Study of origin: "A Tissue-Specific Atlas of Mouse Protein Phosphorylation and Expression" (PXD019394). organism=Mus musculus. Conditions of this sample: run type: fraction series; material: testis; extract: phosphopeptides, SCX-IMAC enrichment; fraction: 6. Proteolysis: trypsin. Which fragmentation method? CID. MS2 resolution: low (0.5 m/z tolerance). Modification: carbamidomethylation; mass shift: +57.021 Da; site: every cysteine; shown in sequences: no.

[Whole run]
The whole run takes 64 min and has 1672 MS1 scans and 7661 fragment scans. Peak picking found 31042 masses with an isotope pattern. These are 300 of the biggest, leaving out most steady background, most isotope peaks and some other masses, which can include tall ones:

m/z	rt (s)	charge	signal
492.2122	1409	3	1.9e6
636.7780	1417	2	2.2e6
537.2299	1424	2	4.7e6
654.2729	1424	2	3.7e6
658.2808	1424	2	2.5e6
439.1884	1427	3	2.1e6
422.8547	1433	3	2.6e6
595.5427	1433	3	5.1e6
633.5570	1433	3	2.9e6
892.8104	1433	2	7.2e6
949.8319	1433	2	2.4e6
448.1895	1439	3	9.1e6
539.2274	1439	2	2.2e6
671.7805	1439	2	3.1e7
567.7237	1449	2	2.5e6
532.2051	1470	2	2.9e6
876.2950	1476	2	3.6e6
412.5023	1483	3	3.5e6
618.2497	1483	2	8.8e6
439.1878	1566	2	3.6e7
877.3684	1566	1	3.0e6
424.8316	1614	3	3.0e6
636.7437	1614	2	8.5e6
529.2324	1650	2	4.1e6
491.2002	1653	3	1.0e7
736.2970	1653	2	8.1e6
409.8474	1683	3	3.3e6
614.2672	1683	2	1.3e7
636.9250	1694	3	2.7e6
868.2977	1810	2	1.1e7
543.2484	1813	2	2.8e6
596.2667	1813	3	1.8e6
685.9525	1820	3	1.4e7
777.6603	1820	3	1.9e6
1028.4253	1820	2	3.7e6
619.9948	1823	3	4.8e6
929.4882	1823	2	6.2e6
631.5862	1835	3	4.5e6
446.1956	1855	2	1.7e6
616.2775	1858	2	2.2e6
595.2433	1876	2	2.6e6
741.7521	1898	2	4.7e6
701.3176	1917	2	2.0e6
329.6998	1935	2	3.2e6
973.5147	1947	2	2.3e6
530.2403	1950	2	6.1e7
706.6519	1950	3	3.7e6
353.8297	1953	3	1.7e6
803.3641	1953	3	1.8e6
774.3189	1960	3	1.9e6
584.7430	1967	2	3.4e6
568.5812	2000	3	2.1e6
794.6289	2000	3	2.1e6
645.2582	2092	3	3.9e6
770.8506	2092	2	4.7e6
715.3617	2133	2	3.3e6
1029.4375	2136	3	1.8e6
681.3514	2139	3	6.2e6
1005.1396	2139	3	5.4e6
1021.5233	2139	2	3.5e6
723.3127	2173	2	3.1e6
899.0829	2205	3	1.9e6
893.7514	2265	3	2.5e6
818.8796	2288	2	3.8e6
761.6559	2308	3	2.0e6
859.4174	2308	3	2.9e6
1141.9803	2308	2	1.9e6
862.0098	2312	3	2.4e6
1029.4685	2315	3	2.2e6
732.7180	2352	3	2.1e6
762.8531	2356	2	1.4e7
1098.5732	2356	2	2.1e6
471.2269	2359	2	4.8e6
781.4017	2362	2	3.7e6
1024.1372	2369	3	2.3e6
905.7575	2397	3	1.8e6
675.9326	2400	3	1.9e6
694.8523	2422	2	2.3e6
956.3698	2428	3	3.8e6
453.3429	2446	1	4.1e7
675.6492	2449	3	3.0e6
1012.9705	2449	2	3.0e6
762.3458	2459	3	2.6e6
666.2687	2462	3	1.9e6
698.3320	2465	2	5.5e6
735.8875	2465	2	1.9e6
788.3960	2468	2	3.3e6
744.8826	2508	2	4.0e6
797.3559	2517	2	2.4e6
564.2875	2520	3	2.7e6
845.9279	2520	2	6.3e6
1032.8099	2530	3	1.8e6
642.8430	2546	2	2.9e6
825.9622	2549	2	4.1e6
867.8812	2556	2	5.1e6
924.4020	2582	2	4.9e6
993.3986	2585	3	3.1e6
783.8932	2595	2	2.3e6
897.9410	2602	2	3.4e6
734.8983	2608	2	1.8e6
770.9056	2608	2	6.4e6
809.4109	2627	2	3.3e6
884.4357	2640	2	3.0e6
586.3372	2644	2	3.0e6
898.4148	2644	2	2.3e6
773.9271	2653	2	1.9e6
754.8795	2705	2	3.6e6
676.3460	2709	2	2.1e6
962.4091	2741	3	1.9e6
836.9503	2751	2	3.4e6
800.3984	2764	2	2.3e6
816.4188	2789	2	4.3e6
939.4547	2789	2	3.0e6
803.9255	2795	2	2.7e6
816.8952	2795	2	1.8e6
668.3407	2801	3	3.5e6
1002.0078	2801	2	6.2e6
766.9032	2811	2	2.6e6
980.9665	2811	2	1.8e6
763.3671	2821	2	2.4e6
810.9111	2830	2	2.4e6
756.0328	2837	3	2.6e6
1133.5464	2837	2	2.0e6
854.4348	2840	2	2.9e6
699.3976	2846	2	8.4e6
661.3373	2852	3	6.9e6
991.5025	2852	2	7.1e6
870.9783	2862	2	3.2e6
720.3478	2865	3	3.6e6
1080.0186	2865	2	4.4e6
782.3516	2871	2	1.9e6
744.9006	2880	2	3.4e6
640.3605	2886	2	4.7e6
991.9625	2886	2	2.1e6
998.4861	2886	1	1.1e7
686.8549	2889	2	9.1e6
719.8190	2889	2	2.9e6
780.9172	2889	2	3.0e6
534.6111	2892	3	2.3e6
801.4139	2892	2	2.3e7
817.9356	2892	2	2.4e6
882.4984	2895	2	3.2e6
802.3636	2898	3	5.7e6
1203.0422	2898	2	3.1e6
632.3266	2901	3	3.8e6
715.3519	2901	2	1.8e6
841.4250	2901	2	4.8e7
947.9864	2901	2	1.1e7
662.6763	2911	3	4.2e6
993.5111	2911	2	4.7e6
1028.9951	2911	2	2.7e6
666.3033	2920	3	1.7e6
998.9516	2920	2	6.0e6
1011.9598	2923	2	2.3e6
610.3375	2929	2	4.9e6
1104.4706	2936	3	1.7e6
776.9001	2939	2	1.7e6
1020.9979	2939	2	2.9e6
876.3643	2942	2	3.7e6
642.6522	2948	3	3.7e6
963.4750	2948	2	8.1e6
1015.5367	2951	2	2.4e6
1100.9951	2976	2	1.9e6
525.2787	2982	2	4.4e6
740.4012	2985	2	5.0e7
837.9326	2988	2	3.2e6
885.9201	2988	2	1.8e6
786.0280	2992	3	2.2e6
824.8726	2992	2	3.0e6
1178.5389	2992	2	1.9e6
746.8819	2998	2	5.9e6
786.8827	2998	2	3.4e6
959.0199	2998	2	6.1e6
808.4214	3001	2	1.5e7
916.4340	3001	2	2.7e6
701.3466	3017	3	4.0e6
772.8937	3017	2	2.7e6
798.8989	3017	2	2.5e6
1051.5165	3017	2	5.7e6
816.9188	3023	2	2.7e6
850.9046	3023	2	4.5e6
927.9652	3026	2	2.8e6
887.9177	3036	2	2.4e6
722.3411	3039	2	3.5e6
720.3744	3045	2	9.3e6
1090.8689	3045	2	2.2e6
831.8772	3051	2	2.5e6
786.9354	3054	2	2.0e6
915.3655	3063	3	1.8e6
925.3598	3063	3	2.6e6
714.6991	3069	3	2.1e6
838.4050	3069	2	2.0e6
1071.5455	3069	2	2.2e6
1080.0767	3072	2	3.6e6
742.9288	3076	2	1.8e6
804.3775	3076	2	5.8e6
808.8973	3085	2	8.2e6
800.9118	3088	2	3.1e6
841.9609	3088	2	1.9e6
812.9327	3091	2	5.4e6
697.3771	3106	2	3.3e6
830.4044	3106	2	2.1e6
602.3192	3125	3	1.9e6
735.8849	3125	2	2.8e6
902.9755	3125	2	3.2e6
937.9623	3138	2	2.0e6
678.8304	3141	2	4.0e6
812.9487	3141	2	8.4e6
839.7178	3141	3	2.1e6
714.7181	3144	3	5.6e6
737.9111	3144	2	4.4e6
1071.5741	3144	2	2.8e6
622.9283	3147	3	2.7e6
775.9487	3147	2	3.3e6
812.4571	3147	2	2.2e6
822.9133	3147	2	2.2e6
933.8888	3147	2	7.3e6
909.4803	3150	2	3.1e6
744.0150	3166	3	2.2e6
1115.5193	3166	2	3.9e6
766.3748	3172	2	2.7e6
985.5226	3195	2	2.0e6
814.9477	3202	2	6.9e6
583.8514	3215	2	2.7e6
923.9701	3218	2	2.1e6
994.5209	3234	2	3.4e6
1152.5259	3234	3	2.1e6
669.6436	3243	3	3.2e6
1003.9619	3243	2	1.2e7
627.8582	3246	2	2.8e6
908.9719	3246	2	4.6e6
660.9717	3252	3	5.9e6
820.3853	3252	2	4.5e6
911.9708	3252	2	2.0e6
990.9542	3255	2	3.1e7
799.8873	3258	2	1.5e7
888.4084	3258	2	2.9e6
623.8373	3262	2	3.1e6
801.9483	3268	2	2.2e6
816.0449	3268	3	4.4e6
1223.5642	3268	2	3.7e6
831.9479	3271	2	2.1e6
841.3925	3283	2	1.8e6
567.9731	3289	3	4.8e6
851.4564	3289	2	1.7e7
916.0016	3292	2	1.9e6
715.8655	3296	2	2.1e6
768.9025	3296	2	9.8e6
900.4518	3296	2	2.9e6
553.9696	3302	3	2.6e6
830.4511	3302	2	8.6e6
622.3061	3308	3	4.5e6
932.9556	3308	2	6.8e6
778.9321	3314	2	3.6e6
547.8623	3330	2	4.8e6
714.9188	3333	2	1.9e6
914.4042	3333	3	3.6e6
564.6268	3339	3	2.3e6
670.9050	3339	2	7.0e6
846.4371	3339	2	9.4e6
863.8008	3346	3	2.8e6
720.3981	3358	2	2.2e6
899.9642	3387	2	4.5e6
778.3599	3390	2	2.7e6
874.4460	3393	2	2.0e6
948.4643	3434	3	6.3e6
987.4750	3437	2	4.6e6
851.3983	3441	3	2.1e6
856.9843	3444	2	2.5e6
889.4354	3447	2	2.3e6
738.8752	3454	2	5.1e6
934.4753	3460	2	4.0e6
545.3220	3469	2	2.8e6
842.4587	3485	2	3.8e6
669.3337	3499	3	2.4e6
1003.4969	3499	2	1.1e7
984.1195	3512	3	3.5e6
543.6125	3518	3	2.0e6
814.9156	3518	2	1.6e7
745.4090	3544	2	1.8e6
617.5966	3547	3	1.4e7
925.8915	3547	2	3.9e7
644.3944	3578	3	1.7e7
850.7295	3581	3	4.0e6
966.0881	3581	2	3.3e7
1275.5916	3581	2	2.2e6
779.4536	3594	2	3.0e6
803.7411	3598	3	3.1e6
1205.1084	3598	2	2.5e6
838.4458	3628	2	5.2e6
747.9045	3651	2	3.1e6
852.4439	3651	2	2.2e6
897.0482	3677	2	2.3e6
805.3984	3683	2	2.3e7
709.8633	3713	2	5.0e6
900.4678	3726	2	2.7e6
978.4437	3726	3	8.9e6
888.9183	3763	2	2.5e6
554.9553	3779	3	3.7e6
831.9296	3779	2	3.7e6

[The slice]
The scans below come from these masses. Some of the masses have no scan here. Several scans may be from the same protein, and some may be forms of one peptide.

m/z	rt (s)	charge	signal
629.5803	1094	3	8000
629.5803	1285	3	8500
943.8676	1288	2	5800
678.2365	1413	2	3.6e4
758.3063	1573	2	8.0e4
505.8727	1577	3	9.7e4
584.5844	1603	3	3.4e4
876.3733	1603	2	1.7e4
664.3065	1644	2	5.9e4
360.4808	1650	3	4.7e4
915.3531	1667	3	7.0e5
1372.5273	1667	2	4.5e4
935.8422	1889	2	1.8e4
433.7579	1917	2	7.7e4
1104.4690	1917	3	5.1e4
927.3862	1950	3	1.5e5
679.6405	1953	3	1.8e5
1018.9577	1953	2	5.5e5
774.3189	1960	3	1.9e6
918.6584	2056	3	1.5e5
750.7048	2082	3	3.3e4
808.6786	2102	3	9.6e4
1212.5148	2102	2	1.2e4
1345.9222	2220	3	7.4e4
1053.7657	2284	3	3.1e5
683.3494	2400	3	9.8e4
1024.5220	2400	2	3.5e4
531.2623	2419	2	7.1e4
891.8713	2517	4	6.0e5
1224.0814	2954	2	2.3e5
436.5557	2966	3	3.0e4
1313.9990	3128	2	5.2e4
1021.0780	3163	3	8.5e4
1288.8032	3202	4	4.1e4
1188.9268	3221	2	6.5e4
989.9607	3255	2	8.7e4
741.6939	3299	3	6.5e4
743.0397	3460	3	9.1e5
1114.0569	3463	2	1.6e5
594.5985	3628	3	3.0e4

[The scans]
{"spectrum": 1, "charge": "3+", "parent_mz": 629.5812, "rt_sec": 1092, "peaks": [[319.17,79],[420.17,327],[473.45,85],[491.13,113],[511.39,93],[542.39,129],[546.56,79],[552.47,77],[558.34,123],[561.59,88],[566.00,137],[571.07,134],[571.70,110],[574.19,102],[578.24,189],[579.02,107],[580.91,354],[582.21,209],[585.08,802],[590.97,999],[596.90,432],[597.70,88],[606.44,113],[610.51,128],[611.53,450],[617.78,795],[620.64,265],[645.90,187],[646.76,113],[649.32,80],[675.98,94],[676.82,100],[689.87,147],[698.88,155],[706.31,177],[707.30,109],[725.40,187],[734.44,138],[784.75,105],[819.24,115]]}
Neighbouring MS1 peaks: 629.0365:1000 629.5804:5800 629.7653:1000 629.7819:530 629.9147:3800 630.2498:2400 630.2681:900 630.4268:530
Best hit: SRTGS[Phospho]ESS[Phospho]QTGASATSGR, 0.10 or S[Phospho]RTGSESS[Phospho]QTGASATSGR, 0.10 or SRTGS[Phospho]ES[Phospho]SQTGASATSGR, 0.10 or SRTGSES[Phospho]S[Phospho]QTGASATSGR, 0.10
Too few site-determining ions to place the modification firmly.
Annotation, assuming the first:
y(3) 319.17
y(4) 420.17
y(5) 491.13
y(6) 578.24
y(7) 649.32
y(8) 706.31
b(10)++ 590.97
b(13)++ 698.88
b(15)++ 784.75
y(12)-H3PO4++ 546.56
b(10)-H3PO4++ 542.39
b(12)-H3PO4++ 606.44
b(13)-H2O++ 689.87
b(14)-H2O++ 725.40
b(14)++ or y(14)-H2O++ 734.44
p-H3PO4+++ 596.90

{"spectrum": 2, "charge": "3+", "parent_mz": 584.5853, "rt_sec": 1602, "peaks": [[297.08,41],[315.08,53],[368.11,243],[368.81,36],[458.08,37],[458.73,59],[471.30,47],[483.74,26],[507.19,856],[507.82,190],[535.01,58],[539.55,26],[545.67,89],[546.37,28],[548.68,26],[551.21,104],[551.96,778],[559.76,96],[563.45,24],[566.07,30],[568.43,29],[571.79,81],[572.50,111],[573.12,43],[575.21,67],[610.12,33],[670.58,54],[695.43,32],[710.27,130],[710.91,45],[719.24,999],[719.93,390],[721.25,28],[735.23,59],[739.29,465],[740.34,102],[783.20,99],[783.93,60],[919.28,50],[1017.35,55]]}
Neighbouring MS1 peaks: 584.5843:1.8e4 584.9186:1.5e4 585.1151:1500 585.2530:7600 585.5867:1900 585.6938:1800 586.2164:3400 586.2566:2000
Best hit: DAKPPTEPT[Phospho]PS[Phospho]PQAR, 0.99
Annotation:
y(4) 471.30
y(6) 735.23
y(6)++ 368.11
y(8)++ 507.19
y(9)++ 571.79
y(12)++ 719.24
y(13)++ 783.20
b(3) 315.08
b(6) 610.12
b(7) 739.29
b(9) 1017.35
y(10)-H3PO4++ 573.12
y(12)-H2O++ 710.27
b(3)-H2O 297.08
b(7)-H2O 721.25
b(10)-H2O++ 548.68
p-H3PO4+++ 551.96

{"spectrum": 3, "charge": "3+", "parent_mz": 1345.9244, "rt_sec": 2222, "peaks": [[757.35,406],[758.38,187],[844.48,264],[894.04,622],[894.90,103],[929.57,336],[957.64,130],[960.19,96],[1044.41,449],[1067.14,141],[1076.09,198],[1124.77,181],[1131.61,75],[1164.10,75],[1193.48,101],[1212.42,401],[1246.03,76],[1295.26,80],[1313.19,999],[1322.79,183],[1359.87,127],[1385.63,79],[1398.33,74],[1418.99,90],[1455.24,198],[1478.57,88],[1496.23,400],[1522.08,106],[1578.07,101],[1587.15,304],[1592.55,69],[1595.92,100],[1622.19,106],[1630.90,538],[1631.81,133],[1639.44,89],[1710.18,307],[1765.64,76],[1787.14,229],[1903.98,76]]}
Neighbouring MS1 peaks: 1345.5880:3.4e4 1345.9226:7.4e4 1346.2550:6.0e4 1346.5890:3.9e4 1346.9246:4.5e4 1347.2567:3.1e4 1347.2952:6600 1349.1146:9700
Best hit: AETVSQSQKS[Phospho]PVSNYSECDAPGNSNSSVSISPPAESEK as its M+1 isotope, 0.55 or AETVSQS[Phospho]QKSPVSNYSECDAPGNSNSSVSISPPAESEK as its M+1 isotope, 0.15 or AETVSQSQKSPVS[Phospho]NYSECDAPGNSNSSVSISPPAESEK as its M+1 isotope, 0.05 or AETVS[Phospho]QSQKSPVSNYSECDAPGNSNSSVSISPPAESEK as its M+1 isotope, 0.05
Too few site-determining ions to place the modification firmly.
Annotation, assuming the first:
y(7) 757.35
y(8) 844.48
y(9) 957.64
y(10) 1044.41
y(18) 1787.14
y(18)++ 894.04
y(19)++ 929.57
y(21)++ 1067.14
y(22)++ 1131.61
y(28)++ 1455.24
y(32)++ 1710.18
y(34)+++ 1212.42
b(12) 1322.79
b(25)++ 1359.87
b(28)++ 1496.23
y(33)-H2O++ 1765.64
b(20)-H3PO4++ 1076.09
b(21)-H3PO4++ 1124.77
b(31)-H2O++ 1630.90
b(32)-H3PO4++ 1639.44
b(22)-H2O++ or b(22)-NH3++ 1193.48
p-H3PO4+++ 1313.19
y(7) isotope 758.38

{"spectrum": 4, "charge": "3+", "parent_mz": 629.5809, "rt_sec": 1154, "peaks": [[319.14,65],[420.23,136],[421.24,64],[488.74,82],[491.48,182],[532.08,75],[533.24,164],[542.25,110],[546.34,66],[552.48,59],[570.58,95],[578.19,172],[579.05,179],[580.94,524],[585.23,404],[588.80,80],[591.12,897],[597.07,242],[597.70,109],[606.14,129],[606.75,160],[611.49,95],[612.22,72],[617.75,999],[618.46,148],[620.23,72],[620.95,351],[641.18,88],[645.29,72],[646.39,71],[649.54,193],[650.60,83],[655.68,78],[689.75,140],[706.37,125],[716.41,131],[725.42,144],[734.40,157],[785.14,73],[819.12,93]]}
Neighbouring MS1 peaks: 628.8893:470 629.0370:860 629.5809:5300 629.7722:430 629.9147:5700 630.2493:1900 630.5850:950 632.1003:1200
Best hit: SRTGSES[Phospho]S[Phospho]QTGASATSGR, 0.20 or S[Phospho]RTGSESS[Phospho]QTGASATSGR, 0.15 or SRTGS[Phospho]ESS[Phospho]QTGASATSGR, 0.15 or SRT[Phospho]GSESS[Phospho]QTGASATSGR, 0.10
Too few site-determining ions to place the modification firmly.
Annotation, assuming the first:
y(3) 319.14
y(4) 420.23
y(5) 491.48
y(6) 578.19
y(7) 649.54
y(8) 706.37
b(6) 618.46
b(10)++ 591.12
b(10)-H3PO4++ 542.25
b(14)-H2O++ 725.42
b(14)++ or y(14)-H2O++ 734.40
p-H3PO4+++ 597.07
y(7) isotope 650.60

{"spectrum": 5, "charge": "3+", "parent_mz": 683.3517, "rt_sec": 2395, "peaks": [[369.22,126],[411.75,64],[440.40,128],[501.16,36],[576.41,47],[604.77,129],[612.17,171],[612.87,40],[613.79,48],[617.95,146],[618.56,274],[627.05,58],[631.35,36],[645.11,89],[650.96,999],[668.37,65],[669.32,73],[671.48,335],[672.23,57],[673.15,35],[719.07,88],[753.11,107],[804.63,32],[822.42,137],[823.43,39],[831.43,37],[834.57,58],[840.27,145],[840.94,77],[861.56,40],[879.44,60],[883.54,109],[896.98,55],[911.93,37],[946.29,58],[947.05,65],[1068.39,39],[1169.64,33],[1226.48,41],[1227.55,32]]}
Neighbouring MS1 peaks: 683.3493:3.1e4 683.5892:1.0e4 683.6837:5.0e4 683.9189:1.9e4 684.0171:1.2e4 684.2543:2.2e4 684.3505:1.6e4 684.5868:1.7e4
Best hit: [Carbamyl]-IVAERPGTNSTGPGPMAPPR, 0.85
Annotation:
y(3) 369.22
y(6) 668.37
y(8) 822.42
y(8)++ 411.75
y(9) 879.44
y(15)++ 719.07
y(18)++ 896.98
b(10) 1068.39
b(11) 1169.64
b(12) 1226.48
b(12)++ 613.79
b(17)++ 840.27
b(11)-H2O++ 576.41
b(12)-H2O++ 604.77
b(17)-H2O++ 831.43
y(4) or y(9)++ 440.40
y(8) isotope 823.43
b(12) isotope 1227.55

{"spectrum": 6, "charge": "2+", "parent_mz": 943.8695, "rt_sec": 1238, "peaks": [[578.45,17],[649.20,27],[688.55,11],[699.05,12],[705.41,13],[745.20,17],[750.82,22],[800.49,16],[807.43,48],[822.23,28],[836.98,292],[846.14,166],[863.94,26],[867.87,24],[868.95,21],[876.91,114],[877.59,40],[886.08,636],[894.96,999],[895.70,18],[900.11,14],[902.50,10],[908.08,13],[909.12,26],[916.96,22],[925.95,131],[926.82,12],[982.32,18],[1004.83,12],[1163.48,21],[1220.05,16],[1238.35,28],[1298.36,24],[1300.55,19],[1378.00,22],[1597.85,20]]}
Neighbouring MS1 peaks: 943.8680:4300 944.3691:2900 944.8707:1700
Best hit: SRTGSES[Phospho]S[Phospho]QTGASATSGR, 0.25 or SRTGS[Phospho]ESS[Phospho]QTGASATSGR, 0.15 or SRTGS[Phospho]ES[Phospho]SQTGASATSGR, 0.10 or SRT[Phospho]GSESS[Phospho]QTGASATSGR, 0.05
Too few site-determining ions to place the modification firmly.
Annotation, assuming the first:
y(7) 649.20
y(9) 807.43
y(16)++ 822.23
b(11) 1238.35
y(13)-H3PO4 1300.55
b(9)-H3PO4 982.32
b(10)-H2O 1163.48
b(13)-H3PO4 1298.36
p-H3PO4++ 894.96

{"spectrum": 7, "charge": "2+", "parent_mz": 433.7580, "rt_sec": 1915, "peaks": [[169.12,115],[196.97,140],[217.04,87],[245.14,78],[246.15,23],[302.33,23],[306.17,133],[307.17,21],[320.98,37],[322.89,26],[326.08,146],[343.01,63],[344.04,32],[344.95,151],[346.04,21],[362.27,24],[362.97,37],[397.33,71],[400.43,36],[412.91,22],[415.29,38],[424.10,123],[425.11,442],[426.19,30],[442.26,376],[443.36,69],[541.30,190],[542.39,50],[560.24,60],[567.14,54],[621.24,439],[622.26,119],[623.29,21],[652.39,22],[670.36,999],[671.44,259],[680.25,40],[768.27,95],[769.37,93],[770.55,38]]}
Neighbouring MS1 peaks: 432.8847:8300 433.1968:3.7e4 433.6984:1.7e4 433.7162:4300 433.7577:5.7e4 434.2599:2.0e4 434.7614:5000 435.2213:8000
Best hit: PVEVPVAR, 0.99
Annotation:
y(3) 344.95
y(4) 442.26
y(5) 541.30
y(6) 670.36
y(7) 769.37
b(2) 196.97
b(3) 326.08
b(6) 621.24
y(6)-H2O 652.39
a(2) 169.12
y(4) isotope 443.36
y(5) isotope 542.39
b(6) isotope 622.26
y(6) isotope 671.44
y(7) isotope 770.55

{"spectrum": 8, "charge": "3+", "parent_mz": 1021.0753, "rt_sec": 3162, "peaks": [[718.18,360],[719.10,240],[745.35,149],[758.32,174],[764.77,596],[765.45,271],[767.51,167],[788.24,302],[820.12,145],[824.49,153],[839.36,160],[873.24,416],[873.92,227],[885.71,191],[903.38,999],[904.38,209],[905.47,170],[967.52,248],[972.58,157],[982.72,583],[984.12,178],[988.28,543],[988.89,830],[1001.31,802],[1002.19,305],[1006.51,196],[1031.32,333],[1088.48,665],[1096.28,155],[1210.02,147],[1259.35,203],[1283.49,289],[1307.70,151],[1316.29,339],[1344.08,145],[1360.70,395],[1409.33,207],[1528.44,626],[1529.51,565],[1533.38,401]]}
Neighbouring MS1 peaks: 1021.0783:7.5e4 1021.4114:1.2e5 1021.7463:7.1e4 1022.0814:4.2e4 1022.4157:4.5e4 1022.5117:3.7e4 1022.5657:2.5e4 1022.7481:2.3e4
Best hit: GS[Phospho]RDFGWDPCFQPDGYEQTYAEMPK, 0.99
Annotation:
y(7) 839.36
y(8) 967.52
y(9) 1096.28
y(10) 1259.35
y(11) 1316.29
y(13) 1528.44
y(13)++ 764.77
y(16)++ 982.72
y(17)++ 1031.32
y(18)++ 1088.48
y(20)++ 1210.02
y(21)++ 1283.49
b(8) 1001.31
b(12) 1533.38
b(12)++ 767.51
b(14)++ 873.24
b(22)++ 1344.08
b(7)-H3PO4 788.24
b(8)-NH3 984.12
b(12)-H3PO4++ 718.18
b(12)-H2O++ 758.32
b(14)-H3PO4++ 824.49
b(23)-H3PO4++ 1360.70
b(23)++ or b(24)-H3PO4++ 1409.33
p-H3PO4+++ 988.89
b(8) isotope 1002.19
y(13) isotope 1529.51

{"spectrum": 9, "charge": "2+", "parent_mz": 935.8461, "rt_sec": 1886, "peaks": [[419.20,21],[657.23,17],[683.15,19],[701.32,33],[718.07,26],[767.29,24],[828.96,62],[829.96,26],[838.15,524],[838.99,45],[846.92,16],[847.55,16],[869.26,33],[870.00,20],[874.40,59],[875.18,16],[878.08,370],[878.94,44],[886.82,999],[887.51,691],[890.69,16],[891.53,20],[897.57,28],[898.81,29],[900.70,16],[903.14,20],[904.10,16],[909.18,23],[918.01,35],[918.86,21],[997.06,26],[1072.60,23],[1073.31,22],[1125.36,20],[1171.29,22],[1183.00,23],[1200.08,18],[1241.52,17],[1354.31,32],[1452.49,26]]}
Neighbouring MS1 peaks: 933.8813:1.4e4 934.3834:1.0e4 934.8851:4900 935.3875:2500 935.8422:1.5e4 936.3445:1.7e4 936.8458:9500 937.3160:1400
Best hit: [Gln->pyro-Glu]-QINYKEDS[Phospho]ES[Phospho]DGSQK, 0.85
Annotation:
y(4) 419.20
y(6) 701.32
b(7) 874.40
b(11) 1452.49
b(9)-H3PO4 1072.60
b(11)-H3PO4 1354.31
p-H3PO4++ 886.82

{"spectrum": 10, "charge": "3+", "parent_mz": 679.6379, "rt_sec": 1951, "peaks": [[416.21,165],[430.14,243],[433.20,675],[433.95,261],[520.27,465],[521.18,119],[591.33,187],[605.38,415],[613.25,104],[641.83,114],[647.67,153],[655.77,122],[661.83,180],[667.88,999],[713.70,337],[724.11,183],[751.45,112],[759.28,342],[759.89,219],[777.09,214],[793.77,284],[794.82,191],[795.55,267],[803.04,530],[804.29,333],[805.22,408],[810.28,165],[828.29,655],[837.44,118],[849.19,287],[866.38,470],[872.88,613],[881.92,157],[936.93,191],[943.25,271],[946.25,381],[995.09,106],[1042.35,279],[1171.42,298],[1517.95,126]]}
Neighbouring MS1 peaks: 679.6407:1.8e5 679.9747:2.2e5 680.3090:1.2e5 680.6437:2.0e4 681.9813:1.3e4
Best hit: ITSQPDSVDVEDCASSAQK, 0.99
Annotation:
y(4) 433.20
y(5) 520.27
y(6) 591.33
y(7) 751.45
y(8) 866.38
y(9) 995.09
y(11)++ 605.38
b(4) 430.14
b(8) 828.29
b(9) 943.25
b(10) 1042.35
b(11) 1171.42
b(13)++ 724.11
b(14)++ 759.28
b(15)++ 803.04
b(17)++ 881.92
b(18)++ 946.25
y(4)-NH3 416.21
y(8)-NH3 849.19
b(8)-H2O 810.28
b(15)-H2O++ 793.77
b(16)-H2O++ 837.44
b(17)-H2O++ 872.88
b(18)-H2O++ 936.93
y(5) isotope 521.18

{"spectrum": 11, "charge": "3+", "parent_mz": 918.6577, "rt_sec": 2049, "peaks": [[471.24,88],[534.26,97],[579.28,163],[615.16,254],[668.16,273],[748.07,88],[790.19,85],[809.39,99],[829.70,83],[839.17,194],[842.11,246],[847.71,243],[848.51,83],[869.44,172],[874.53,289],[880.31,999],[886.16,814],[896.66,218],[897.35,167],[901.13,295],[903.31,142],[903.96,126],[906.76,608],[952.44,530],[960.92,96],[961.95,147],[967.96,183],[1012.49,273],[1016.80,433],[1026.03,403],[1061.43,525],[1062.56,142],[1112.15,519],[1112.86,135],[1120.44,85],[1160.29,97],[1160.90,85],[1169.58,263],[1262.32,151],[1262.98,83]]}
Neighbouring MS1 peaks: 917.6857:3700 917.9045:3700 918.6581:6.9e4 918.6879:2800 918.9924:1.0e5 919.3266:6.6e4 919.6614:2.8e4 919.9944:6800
Best hit: ETWDTAEEDS[Phospho]GT[Phospho]DSEYDESGKSR, 0.55 or ETWDTAEEDS[Phospho]GTDS[Phospho]EYDESGKSR, 0.15 or ETWDTAEEDSGT[Phospho]DS[Phospho]EYDESGKSR, 0.05
Too few site-determining ions to place the modification firmly.
Annotation, assuming the first:
y(5) 534.26
y(8)++ 471.24
y(10)++ 579.28
y(14)++ 839.17
y(15)++ 896.66
y(17)++ 1026.03
y(18)++ 1061.43
y(19)++ 1112.15
y(20)++ 1169.58
y(21)++ 1262.32
y(21)+++ 842.11
y(16)-H2O++ 952.44
y(17)-H2O++ 1016.80
y(18)-H3PO4++ 1012.49
y(20)-H3PO4++ 1120.44
b(5)-H2O 615.16
b(13)-H2O++ or y(14)-H3PO4++ 790.19
p-H3PO4+++ 886.16

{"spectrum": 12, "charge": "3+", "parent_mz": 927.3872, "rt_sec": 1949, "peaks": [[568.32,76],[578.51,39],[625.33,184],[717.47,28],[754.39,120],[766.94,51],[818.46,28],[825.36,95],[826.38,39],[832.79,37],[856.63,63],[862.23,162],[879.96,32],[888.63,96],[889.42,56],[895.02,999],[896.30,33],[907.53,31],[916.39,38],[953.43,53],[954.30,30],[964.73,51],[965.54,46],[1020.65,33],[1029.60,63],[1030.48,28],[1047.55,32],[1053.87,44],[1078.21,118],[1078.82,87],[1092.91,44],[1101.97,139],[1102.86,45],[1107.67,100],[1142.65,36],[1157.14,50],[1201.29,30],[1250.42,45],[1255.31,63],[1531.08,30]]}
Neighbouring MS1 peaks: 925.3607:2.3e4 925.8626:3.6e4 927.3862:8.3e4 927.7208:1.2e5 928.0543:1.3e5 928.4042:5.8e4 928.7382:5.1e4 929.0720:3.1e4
Best hit: LPAPAKPEQDS[Phospho]DSDS[Phospho]EGAAEGPAGAPR, 0.35 or LPAPAKPEQDSDS[Phospho]DS[Phospho]EGAAEGPAGAPR, 0.30 or LPAPAKPEQDS[Phospho]DS[Phospho]DSEGAAEGPAGAPR, 0.25
Too few site-determining ions to place the modification firmly.
Annotation, assuming the first:
y(6) 568.32
y(7) 625.33
y(8) 754.39
y(9) 825.36
y(10) 896.30
y(11) 953.43
y(21)++ 1101.97
b(6) 578.51
b(10) 1047.55
b(20)++ 1078.21
y(17)-H3PO4++ 818.46
y(21)-H2O++ 1092.91
p-H3PO4+++ 895.02
y(9) isotope 826.38
y(11) isotope 954.30

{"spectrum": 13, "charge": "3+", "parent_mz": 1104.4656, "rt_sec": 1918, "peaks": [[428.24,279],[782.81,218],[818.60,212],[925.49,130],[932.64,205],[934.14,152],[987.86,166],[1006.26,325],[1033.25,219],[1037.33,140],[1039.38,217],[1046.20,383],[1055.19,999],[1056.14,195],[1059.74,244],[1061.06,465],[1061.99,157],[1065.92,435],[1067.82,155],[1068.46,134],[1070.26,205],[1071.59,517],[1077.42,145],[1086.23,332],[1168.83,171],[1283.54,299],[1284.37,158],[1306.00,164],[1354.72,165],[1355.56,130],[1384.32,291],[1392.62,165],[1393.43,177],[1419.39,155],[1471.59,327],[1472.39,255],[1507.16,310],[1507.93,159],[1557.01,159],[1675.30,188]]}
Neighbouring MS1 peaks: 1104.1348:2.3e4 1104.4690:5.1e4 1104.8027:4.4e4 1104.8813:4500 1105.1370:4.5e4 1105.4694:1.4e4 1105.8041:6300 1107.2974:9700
Best hit: TPVASECTQTDGAEEVAGSCPQTTTHS[Phospho]PPSK as its M+1 isotope, 0.45 or TPVASECTQTDGAEEVAGS[Phospho]CPQTTTHSPPSK as its M+1 isotope, 0.20 or TPVASECTQTDGAEEVAGSCPQTTT[Phospho]HSPPSK as its M+1 isotope, 0.05 or TPVASECTQTDGAEEVAGSCPQTT[Phospho]THSPPSK as its M+1 isotope, 0.05
Too few site-determining ions to place the modification firmly.
Annotation, assuming the first:
y(8) 934.14
y(14)++ 782.81
y(17)++ 932.64
y(20)++ 1061.06
y(22)++ 1168.83
y(24)++ 1283.54
y(27)++ 1471.59
y(29)++ 1557.01
y(30)+++ 1070.26
b(16) 1675.30
y(18)-H2O++ 987.86
b(27)-H3PO4++ 1393.43
y(16)-H3PO4++ or y(15)++ 818.60
y(25)-NH3++ or y(25)-H2O++ 1354.72
y(13) or y(28)++ 1507.16
p-H3PO4+++ 1071.59

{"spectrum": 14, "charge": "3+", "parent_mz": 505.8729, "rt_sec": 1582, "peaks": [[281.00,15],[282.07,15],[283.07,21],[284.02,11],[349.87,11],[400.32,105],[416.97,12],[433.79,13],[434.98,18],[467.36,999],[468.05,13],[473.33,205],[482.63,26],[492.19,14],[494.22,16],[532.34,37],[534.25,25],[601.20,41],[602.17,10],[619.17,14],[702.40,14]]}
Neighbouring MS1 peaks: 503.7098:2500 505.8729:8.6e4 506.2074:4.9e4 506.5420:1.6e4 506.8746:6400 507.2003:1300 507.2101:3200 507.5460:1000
Best hit: ERS[Phospho]PS[Phospho]PPAVQCK, 0.90
Annotation:
y(4) 534.25
y(7)++ 400.32
b(8)-H2O++ 482.63
p-H3PO4+++ 473.33

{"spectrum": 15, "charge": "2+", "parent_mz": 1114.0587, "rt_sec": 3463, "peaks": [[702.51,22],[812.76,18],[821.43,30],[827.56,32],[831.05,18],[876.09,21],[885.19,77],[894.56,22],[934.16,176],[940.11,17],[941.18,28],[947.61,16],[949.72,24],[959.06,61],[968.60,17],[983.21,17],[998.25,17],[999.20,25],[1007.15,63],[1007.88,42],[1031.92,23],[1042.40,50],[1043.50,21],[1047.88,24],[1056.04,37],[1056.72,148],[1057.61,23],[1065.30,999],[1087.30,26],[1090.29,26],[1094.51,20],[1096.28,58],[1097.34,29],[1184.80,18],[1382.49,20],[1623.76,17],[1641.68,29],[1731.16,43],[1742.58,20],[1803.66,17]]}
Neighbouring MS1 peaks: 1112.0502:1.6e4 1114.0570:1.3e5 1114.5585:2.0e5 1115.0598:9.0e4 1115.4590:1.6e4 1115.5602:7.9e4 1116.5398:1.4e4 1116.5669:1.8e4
Best hit: VNFPENGFLS[Phospho]PDKLSLLEK, 0.85
Annotation:
y(6) 702.51
y(16)++ 934.16
y(16)-H3PO4++ 885.19
b(10)-H3PO4 1087.30
p-H3PO4++ 1065.30

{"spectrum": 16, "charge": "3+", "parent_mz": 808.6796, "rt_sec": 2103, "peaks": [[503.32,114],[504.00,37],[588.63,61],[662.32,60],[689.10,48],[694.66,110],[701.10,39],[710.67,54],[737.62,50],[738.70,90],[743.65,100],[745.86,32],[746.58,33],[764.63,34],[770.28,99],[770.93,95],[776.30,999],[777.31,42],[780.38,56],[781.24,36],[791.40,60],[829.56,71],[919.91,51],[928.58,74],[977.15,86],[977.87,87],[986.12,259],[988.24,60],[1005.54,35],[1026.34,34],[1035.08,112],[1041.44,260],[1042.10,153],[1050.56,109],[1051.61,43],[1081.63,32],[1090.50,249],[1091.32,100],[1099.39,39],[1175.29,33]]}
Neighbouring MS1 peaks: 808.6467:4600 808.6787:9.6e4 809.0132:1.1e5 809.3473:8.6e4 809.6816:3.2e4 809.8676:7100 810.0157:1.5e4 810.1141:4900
Best hit: LLEDS[Phospho]ES[Phospho]GEEAVGSNGSSLQKK, 0.85
Annotation:
y(10) 1005.54
y(10)++ 503.32
y(12)++ 588.63
y(15)++ 745.86
y(16)++ 829.56
y(18)++ 977.87
y(19)++ 1035.08
y(20)++ 1099.39
b(13)++ 738.70
y(16)-H3PO4++ 780.38
y(18)-H3PO4++ 928.58
y(19)-H3PO4++ 986.12
y(20)-H3PO4++ 1050.56
b(21)-H3PO4++ or y(20)-H2O++ 1090.50
p-H3PO4+++ 776.30

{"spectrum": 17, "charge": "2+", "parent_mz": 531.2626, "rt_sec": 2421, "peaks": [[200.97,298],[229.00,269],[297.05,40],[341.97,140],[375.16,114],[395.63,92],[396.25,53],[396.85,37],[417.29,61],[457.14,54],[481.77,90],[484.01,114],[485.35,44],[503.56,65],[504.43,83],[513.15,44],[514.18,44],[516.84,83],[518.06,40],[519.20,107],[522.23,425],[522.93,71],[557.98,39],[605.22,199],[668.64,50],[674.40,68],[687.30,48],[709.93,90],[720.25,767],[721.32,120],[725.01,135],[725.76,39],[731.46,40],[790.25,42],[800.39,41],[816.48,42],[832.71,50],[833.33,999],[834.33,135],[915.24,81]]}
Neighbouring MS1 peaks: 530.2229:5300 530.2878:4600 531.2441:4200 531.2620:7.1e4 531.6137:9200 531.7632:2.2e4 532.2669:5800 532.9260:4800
Best hit: DLLDTEPMK, 0.99
Annotation:
y(3) 375.16
y(5) 605.22
y(6) 720.25
y(7) 833.33
y(7)++ 417.29
b(2) 229.00
b(4) 457.14
b(6) 687.30
b(8) 915.24
a(2) 200.97
p-H2O++ 522.23
y(6) isotope 721.32
y(7) isotope 834.33

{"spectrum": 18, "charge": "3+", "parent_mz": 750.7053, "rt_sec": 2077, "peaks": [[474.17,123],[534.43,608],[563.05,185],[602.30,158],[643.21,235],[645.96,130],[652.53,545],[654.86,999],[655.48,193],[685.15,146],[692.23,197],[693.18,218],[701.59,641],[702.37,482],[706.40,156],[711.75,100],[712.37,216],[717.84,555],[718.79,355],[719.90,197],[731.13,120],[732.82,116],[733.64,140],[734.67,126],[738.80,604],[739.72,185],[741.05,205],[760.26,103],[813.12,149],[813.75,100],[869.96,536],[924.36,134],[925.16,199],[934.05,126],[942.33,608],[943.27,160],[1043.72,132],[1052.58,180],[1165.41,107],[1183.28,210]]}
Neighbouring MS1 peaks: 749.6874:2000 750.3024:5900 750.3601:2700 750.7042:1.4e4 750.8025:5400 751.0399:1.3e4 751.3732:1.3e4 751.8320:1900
Best hit: AAQLQGDEEPSGPPLSAQAQQK, 0.90
Annotation:
y(4) 474.17
y(5) 602.30
y(7) 760.26
y(10)++ 534.43
y(11)++ 563.05
y(13)++ 654.86
y(17)++ 869.96
y(18)++ 934.05
b(8) 813.12
b(9) 942.33
b(12) 1183.28
b(21)++ 1052.58
y(13)-H2O++ 645.96
b(12)-H2O 1165.41
b(19)++ or b(9)-H2O 924.36
b(9) isotope 943.27

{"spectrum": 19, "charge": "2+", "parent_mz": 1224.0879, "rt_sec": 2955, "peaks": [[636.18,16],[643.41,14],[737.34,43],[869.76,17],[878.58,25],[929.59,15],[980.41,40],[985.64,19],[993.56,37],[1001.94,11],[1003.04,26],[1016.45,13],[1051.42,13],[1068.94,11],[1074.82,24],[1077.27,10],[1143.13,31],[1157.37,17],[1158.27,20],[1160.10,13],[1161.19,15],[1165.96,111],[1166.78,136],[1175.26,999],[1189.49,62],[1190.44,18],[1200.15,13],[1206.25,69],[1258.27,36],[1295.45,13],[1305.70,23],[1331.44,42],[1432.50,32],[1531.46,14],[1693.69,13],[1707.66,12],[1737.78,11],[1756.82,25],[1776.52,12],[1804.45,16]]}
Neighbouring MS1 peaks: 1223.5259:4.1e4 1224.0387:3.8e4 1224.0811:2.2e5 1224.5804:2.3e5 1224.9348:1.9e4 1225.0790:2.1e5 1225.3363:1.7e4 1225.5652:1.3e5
Best hit: YLSFT[Phospho]PPEKDGFPSGTPALNTK, 0.80 or YLS[Phospho]FTPPEKDGFPSGTPALNTK, 0.10
Too few site-determining ions to place the modification firmly.
Annotation, assuming the first:
y(12) 1189.49
y(14) 1432.50
y(17)++ 878.58
b(9) 1143.13
b(10) 1258.27
y(19)-H3PO4++ 993.56
p-H3PO4++ 1175.26
y(12) isotope 1190.44

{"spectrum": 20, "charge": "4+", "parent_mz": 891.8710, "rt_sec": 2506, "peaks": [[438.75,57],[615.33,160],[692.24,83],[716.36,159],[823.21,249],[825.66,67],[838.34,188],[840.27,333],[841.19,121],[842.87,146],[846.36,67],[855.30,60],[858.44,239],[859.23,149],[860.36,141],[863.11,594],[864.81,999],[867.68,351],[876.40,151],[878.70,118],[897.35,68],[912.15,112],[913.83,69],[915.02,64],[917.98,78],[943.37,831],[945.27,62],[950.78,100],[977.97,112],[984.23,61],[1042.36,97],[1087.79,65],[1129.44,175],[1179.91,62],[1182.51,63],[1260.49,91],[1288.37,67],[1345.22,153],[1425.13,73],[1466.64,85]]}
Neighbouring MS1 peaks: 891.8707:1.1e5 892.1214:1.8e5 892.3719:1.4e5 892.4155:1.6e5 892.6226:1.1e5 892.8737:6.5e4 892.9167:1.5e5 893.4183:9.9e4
Best hit: PDS[Phospho]DVPEHCLDTWSFDAATMDHNGTMLFFK, 0.10 or EIKEDGDQDASDS[Phospho]PNGSTSPPASQSNEQGS[Phospho]TLR, 0.10 or EIKEDGDQDASDS[Phospho]PNGSTS[Phospho]PPASQSNEQGSTLR, 0.05
Annotation, assuming the first:
b(27)+++ 1042.36
b(17)-H3PO4++ 977.97
b(20)-H3PO4++ 1129.44
p-H3PO4++++ 867.68

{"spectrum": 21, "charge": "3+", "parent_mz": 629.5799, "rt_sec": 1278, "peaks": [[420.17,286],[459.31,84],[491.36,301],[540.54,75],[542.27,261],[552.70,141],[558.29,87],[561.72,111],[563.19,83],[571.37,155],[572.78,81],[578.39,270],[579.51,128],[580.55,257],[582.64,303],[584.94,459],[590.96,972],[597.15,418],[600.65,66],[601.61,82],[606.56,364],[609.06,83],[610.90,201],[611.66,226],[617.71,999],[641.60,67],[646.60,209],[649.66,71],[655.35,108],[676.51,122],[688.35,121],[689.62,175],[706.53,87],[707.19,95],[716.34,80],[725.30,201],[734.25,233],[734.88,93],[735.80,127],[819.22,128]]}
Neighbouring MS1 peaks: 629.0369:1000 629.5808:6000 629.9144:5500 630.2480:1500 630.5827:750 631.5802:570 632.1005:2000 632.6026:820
Best hit: S[Phospho]RTGSESS[Phospho]QTGASATSGR, 0.10 or S[Phospho]RTGSES[Phospho]SQTGASATSGR, 0.10 or SRTGS[Phospho]ESS[Phospho]QTGASATSGR, 0.10 or SRTGS[Phospho]ES[Phospho]SQTGASATSGR, 0.10
Too few site-determining ions to place the modification firmly.
Annotation, assuming the first:
y(4) 420.17
y(5) 491.36
y(6) 578.39
y(8) 706.53
b(12)++ 655.35
b(14)++ 734.25
b(10)-H3PO4++ 542.27
b(12)-H3PO4++ 606.56
b(11)-H2O++ or y(13)-H3PO4++ 610.90
p-H3PO4+++ 597.15
y(6) isotope 579.51

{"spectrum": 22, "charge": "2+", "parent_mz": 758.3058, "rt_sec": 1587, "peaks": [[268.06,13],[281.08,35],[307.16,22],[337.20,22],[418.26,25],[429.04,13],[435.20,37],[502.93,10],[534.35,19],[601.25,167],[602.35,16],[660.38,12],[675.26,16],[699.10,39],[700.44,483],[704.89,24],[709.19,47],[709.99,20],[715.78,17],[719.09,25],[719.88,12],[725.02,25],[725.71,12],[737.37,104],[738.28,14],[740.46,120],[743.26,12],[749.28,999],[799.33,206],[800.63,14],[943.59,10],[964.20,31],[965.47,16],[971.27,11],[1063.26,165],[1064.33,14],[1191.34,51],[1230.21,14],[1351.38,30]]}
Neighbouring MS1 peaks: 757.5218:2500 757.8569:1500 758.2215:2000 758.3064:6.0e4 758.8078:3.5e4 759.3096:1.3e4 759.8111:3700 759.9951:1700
Best hit: ERS[Phospho]PS[Phospho]PPAVQCK, 0.99
Annotation:
y(2) 307.16
y(4) 534.35
y(7) 799.33
y(3)-NH3 418.26
y(9)-H3PO4 965.47
b(5)-H2O 699.10
b(8)-H2O 964.20
b(10)-H2O 1191.34
b(11)-H2O 1351.38
y(9) or b(9)-H2O 1063.26
p-H2O++ 749.28

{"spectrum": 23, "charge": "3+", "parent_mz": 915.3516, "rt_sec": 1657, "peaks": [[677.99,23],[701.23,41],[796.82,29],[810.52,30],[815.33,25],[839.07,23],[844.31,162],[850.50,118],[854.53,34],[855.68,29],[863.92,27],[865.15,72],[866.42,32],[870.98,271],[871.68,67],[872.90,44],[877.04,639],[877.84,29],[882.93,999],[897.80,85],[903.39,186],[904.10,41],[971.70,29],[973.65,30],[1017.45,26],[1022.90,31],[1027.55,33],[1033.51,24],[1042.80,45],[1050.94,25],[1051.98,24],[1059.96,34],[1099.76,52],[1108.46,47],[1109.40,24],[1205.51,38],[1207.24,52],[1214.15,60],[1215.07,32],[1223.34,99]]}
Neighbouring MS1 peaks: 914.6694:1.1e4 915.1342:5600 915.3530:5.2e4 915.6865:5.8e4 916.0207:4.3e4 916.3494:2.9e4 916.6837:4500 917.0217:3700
Best hit: ESDTKNEVNGTS[Phospho]EDIKSEGDTQS[Phospho]N, 0.25 or ESDTKNEVNGT[Phospho]SEDIKSEGDTQS[Phospho]N, 0.15 or ESDTKNEVNGTSEDIKS[Phospho]EGDTQS[Phospho]N, 0.15 or ESDTKNEVNGTS[Phospho]EDIKSEGDT[Phospho]QSN, 0.15
Too few site-determining ions to place the modification firmly.
Annotation, assuming the first:
y(6) 701.23
b(8) 903.39
b(9) 1017.45
b(15)++ 850.50
b(19)++ 1050.94
b(20)++ 1108.46
b(22)++ 1223.34
y(15)-H3PO4++ 815.33
b(18)-H3PO4++ 973.65
p-H3PO4+++ 882.93

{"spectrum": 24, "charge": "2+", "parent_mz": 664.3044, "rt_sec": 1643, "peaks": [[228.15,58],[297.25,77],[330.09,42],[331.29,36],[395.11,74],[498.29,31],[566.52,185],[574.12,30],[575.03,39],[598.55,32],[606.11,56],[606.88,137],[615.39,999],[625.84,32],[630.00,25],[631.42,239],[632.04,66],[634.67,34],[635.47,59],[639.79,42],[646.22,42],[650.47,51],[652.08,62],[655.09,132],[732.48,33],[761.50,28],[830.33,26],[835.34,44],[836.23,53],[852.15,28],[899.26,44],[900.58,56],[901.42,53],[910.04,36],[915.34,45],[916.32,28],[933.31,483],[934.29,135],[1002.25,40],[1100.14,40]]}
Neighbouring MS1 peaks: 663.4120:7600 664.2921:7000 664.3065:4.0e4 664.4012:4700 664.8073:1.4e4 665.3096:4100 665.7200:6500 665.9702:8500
Best hit: none found

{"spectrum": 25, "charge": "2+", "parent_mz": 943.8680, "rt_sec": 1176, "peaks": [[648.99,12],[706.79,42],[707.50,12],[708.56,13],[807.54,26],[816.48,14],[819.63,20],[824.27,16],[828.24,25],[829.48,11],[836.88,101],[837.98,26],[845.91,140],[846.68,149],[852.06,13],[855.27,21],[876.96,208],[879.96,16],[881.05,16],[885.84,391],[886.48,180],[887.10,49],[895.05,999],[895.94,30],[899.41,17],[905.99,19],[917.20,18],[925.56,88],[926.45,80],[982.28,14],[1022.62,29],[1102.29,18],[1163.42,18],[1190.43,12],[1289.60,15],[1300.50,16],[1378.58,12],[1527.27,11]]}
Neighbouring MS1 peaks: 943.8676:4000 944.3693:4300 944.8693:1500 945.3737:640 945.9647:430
Best hit: S[Phospho]RTGSES[Phospho]SQTGASATSGR, 0.10 or SRTGSES[Phospho]S[Phospho]QTGASATSGR, 0.10 or SRTGS[Phospho]ES[Phospho]SQTGASATSGR, 0.10 or S[Phospho]RTGS[Phospho]ESSQTGASATSGR, 0.10
Too few site-determining ions to place the modification firmly.
Annotation, assuming the first:
y(9) 807.54
y(11) 1022.62
p-H3PO4++ 895.05

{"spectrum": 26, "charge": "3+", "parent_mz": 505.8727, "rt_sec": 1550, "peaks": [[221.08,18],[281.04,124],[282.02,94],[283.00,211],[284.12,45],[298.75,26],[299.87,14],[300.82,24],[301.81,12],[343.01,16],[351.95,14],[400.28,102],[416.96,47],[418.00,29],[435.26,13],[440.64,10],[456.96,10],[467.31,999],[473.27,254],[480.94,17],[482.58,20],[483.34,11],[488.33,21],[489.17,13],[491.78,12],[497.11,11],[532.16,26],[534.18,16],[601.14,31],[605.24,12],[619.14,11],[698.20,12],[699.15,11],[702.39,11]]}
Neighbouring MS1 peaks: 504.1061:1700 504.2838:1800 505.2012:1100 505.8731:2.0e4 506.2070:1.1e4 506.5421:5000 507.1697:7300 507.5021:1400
Best hit: ERS[Phospho]PS[Phospho]PPAVQCK, 0.99
Annotation:
y(7)++ 400.28
b(8)-H2O++ 482.58
p-H3PO4+++ 473.27

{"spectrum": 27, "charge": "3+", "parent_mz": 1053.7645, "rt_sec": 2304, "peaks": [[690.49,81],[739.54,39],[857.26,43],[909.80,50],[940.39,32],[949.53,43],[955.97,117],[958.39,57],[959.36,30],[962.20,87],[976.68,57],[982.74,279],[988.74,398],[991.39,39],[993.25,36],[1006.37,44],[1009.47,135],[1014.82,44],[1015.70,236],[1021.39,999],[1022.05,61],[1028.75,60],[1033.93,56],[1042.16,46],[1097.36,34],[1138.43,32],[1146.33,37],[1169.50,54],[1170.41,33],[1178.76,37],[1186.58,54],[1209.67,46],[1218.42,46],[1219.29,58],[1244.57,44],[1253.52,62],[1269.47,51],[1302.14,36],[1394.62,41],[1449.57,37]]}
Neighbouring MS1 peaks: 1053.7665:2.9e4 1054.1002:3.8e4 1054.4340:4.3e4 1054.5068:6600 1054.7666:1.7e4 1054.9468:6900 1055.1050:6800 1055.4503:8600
Best hit: MLQAIS[Phospho]PKQS[Phospho]PSSS[Phospho]PTHERS[Phospho]PSPSFR, 0.30 or MLQAIS[Phospho]PKQS[Phospho]PS[Phospho]SSPTHERS[Phospho]PSPSFR, 0.15 or MLQAIS[Phospho]PKQS[Phospho]PSS[Phospho]SPTHERS[Phospho]PSPSFR, 0.10 or MLQAIS[Phospho]PKQS[Phospho]PSSS[Phospho]PTHERSPS[Phospho]PSFR, 0.10
Too few site-determining ions to place the modification firmly.
Annotation, assuming the first:
y(6) 690.49
y(7) 857.26
y(16)++ 958.39
y(17)++ 1042.16
y(20)++ 1218.42
y(21)++ 1302.14
b(10) 1244.57
b(17)++ 1009.47
y(20)-H3PO4++ 1169.50
b(20)-H3PO4++ 1186.58
p-H3PO4+++ 1021.39

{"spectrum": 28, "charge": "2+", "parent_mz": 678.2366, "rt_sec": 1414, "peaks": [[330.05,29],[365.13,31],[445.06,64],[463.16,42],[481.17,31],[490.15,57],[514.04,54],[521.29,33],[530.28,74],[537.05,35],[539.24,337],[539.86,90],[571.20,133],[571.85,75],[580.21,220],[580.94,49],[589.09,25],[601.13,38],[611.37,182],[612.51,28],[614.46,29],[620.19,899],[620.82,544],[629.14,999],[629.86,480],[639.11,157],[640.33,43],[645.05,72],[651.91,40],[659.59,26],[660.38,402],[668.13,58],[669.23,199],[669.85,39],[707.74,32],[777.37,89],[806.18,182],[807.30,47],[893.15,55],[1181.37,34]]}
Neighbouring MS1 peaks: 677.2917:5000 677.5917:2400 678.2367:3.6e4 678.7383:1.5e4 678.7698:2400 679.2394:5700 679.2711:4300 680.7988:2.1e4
Best hit: [Gln->pyro-Glu]-QS[Phospho]PSSS[Phospho]PTHER, 0.85 or [Gln->pyro-Glu]-QS[Phospho]PSSSPT[Phospho]HER, 0.05
Too few site-determining ions to place the modification firmly.
Annotation, assuming the first:
y(5) 639.11
y(6) 806.18
y(7) 893.15
y(9)++ 539.24
b(4) 463.16
b(10) 1181.37
y(9)-H3PO4++ 490.15
b(4)-H3PO4 365.13
b(4)-H2O 445.06
p-H3PO4++ 629.14
p-H2O++ 669.23
y(6) isotope 807.30

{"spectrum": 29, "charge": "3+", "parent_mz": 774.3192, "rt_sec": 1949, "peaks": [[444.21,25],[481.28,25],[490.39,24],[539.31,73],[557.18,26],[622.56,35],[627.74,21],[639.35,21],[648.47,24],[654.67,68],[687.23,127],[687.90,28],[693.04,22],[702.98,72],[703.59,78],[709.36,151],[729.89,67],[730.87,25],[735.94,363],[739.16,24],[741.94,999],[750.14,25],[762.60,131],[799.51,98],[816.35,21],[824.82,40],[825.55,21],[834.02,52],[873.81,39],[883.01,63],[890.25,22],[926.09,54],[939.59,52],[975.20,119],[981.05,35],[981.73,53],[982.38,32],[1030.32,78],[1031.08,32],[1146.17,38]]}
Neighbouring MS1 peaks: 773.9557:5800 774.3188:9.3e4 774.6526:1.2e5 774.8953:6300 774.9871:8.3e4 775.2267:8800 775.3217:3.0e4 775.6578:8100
Best hit: MLQAIS[Phospho]PKQS[Phospho]PSSS[Phospho]PTHER, 0.55 or MLQAIS[Phospho]PKQS[Phospho]PS[Phospho]SSPTHER, 0.10 or MLQAIS[Phospho]PKQS[Phospho]PSS[Phospho]SPTHER, 0.10 or MLQAIS[Phospho]PKQSPSS[Phospho]S[Phospho]PTHER, 0.05
Too few site-determining ions to place the modification firmly.
Annotation, assuming the first:
y(5) 639.35
y(13)++ 799.51
y(14)++ 883.01
y(15)++ 939.59
y(16)++ 975.20
b(4) 444.21
b(5) 557.18
y(14)-H3PO4++ 834.02
y(16)-H3PO4++ 926.09
b(13)-H3PO4++ 709.36
y(11)++ or y(17)-H2O+++ 687.23
p-H3PO4+++ 741.94

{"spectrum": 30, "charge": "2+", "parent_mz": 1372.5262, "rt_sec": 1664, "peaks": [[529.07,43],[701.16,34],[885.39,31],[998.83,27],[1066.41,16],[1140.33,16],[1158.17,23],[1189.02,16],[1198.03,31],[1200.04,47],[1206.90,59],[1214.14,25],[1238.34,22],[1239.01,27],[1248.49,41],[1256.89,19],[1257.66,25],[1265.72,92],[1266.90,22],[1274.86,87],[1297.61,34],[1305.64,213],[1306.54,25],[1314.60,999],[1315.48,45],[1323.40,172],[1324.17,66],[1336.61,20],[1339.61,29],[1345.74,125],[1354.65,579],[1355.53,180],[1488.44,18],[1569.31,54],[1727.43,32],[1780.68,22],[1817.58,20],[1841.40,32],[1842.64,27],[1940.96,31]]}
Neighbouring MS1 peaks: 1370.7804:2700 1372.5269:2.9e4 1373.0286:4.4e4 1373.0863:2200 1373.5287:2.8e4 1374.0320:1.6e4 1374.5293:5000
Best hit: ESDTKNEVNGTSEDIKS[Phospho]EGDT[Phospho]QSN, 0.40 or ESDTKNEVNGTSEDIKS[Phospho]EGDTQS[Phospho]N, 0.25 or ESDTKNEVNGTS[Phospho]EDIKSEGDT[Phospho]QSN, 0.05
Too few site-determining ions to place the modification firmly.
Annotation, assuming the first:
y(4) 529.07
y(6) 701.16
y(10) 1238.34
y(13) 1569.31
y(15) 1727.43
y(16) 1841.40
y(21)++ 1206.90
y(10)-H3PO4 1140.33
y(21)-H2O++ 1198.03
b(8)-H2O 885.39
b(14)-H2O 1488.44
b(22)-H3PO4++ 1214.14
b(23)-H3PO4++ 1257.66
p-H3PO4++ 1323.40

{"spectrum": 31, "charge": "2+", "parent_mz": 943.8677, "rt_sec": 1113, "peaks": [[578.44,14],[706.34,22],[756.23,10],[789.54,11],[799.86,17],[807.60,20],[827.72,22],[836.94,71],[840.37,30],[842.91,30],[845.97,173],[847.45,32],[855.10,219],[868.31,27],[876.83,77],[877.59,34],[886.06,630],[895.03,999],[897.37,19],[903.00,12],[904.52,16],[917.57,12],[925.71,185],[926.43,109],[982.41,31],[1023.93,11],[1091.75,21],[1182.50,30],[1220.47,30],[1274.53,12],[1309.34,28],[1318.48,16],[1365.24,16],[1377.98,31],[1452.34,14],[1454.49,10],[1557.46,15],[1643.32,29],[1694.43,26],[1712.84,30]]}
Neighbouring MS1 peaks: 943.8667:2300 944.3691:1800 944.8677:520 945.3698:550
Best hit: SRTGS[Phospho]ES[Phospho]SQTGASATSGR, 0.15 or SRTGS[Phospho]ESS[Phospho]QTGASATSGR, 0.15 or S[Phospho]RTGSES[Phospho]SQTGASATSGR, 0.15 or S[Phospho]RTGSESS[Phospho]QTGASATSGR, 0.10
Too few site-determining ions to place the modification firmly.
Annotation, assuming the first:
y(8) 706.34
b(12) 1309.34
b(17) 1712.84
y(12)-H3PO4 1091.75
b(7)-H2O 847.45
b(9)-H3PO4 982.41
b(16)-H3PO4 1557.46
b(17)-H2O 1694.43
p-H3PO4++ 895.03

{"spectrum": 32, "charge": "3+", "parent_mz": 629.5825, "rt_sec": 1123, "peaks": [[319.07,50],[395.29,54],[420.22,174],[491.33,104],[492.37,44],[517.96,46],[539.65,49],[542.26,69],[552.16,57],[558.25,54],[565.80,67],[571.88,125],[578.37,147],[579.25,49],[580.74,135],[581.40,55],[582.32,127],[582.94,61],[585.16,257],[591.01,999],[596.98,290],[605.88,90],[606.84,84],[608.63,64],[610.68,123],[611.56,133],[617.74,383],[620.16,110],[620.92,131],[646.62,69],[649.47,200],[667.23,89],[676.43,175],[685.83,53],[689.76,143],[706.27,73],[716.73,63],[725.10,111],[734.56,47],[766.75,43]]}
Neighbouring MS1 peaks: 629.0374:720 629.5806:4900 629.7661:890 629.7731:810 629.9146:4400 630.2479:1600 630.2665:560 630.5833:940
Best hit: S[Phospho]RTGSESS[Phospho]QTGASATSGR, 0.15 or SRTGS[Phospho]ESS[Phospho]QTGASATSGR, 0.10 or S[Phospho]RTGSES[Phospho]SQTGASATSGR, 0.10 or SRTGSES[Phospho]S[Phospho]QTGASATSGR, 0.10
Too few site-determining ions to place the modification firmly.
Annotation, assuming the first:
y(4) 420.22
y(5) 491.33
y(6) 578.37
y(7) 649.47
y(8) 706.27
b(10)++ 591.01
b(11)++ 620.16
b(14)++ 734.56
b(10)-H3PO4++ 542.26
b(10)-H2O++ 582.32
b(13)-H2O++ 689.76
p-H3PO4+++ 596.98
y(5) isotope 492.37
y(6) isotope 579.25

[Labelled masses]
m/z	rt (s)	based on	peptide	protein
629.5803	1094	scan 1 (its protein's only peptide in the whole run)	SRTGS[Phospho]ESS[Phospho]QTGASATSGR (only a guess)	Eif4b, if the peptide is right (rests on one peptide)
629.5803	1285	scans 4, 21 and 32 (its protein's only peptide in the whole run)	SRTGSES[Phospho]S[Phospho]QTGASATSGR (only a guess)	Eif4b, if the peptide is right (rests on one peptide)
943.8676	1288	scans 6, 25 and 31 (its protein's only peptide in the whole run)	SRTGSES[Phospho]S[Phospho]QTGASATSGR (only a guess)	Eif4b, if the peptide is right (rests on one peptide)
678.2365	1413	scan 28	[Gln->pyro-Glu]-QS[Phospho]PSSS[Phospho]PTHER (site uncertain)	Pcyt1a
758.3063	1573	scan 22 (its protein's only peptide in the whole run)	ERS[Phospho]PS[Phospho]PPAVQCK	Gse1 (rests on one peptide)
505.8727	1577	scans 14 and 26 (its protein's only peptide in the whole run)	ERS[Phospho]PS[Phospho]PPAVQCK	Gse1 (rests on one peptide)
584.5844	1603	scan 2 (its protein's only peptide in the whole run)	DAKPPTEPT[Phospho]PS[Phospho]PQAR	P2ry2 (rests on one peptide)
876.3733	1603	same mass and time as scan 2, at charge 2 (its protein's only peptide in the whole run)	DAKPPTEPT[Phospho]PS[Phospho]PQAR	P2ry2 (rests on one peptide)
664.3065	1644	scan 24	unknown	-
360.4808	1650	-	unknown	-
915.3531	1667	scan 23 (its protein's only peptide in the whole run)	ESDTKNEVNGTS[Phospho]EDIKSEGDTQS[Phospho]N (only a guess)	Luc7l3, if the peptide is right (rests on one peptide)
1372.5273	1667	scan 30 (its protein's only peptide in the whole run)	ESDTKNEVNGTSEDIKS[Phospho]EGDT[Phospho]QSN (only a guess)	Luc7l3, if the peptide is right (rests on one peptide)
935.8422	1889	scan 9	[Gln->pyro-Glu]-QINYKEDS[Phospho]ES[Phospho]DGSQK	Rsf1
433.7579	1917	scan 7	PVEVPVAR	Nfatc2ip
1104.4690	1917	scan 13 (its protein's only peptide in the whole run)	TPVASECTQTDGAEEVAGSCPQTTTHS[Phospho]PPSK as its M+1 isotope (only a guess)	Bap1, if the peptide is right (rests on one peptide)
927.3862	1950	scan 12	LPAPAKPEQDS[Phospho]DSDS[Phospho]EGAAEGPAGAPR (site uncertain)	Nfatc2ip
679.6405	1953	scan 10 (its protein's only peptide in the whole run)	ITSQPDSVDVEDCASSAQK	Cep72 (rests on one peptide)
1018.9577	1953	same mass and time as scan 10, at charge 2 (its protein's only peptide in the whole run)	ITSQPDSVDVEDCASSAQK	Cep72 (rests on one peptide)
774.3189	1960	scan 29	MLQAIS[Phospho]PKQS[Phospho]PSSS[Phospho]PTHER (site uncertain)	Pcyt1a
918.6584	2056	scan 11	ETWDTAEEDS[Phospho]GT[Phospho]DSEYDESGKSR (uncertain)	Usp47, if the peptide is right
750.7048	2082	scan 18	AAQLQGDEEPSGPPLSAQAQQK	Pre-mRNA-splicing factor ATP-dependent RNA helicase DHX16 (Q80TX4)
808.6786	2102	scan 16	LLEDS[Phospho]ES[Phospho]GEEAVGSNGSSLQKK	Pre-mRNA-splicing factor ATP-dependent RNA helicase DHX16 (Q80TX4)
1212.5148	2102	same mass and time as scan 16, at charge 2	LLEDS[Phospho]ES[Phospho]GEEAVGSNGSSLQKK	Pre-mRNA-splicing factor ATP-dependent RNA helicase DHX16 (Q80TX4)
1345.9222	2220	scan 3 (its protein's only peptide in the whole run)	AETVSQSQKS[Phospho]PVSNYSECDAPGNSNSSVSISPPAESEK as its M+1 isotope (uncertain)	Scaf11, if the peptide is right (rests on one peptide)
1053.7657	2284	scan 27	MLQAIS[Phospho]PKQS[Phospho]PSSS[Phospho]PTHERS[Phospho]PSPSFR (only a guess)	Pcyt1a, if the peptide is right
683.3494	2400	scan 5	[Carbamyl]-IVAERPGTNSTGPGPMAPPR	Trim28
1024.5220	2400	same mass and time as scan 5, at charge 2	[Carbamyl]-IVAERPGTNSTGPGPMAPPR	Trim28
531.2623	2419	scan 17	DLLDTEPMK	Stk31
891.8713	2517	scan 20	PDS[Phospho]DVPEHCLDTWSFDAATMDHNGTMLFFK (only a guess)	-
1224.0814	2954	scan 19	YLSFT[Phospho]PPEKDGFPSGTPALNTK (site uncertain)	Pak2
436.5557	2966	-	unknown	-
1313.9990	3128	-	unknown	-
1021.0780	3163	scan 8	GS[Phospho]RDFGWDPCFQPDGYEQTYAEMPK	Itpa
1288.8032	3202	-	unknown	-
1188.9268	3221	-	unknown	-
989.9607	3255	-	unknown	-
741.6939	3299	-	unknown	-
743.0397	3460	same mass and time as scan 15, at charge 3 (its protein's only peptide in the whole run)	VNFPENGFLS[Phospho]PDKLSLLEK	Dnaja1 (rests on one peptide)
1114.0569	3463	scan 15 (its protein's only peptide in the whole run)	VNFPENGFLS[Phospho]PDKLSLLEK	Dnaja1 (rests on one peptide)
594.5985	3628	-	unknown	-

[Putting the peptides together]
- Scans 7 and 12: 2 peptides of NFATC2-interacting protein (Nfatc2ip, O09130). These scans cover residues 61-95 of its 412 residues.
- Scans 16 and 18: 2 peptides of Pre-mRNA-splicing factor ATP-dependent RNA helicase DHX16 (mKIAA0577, Q80TX4). These scans cover residues 101-122 and 373-394 of its 1018 residues.
- Scans 28 and 29: 2 peptides of Choline-phosphate cytidylyltransferase A (Pcyt1a, P49586). These scans cover residues 310-328 of its 367 residues. Scan 27 may belong here too.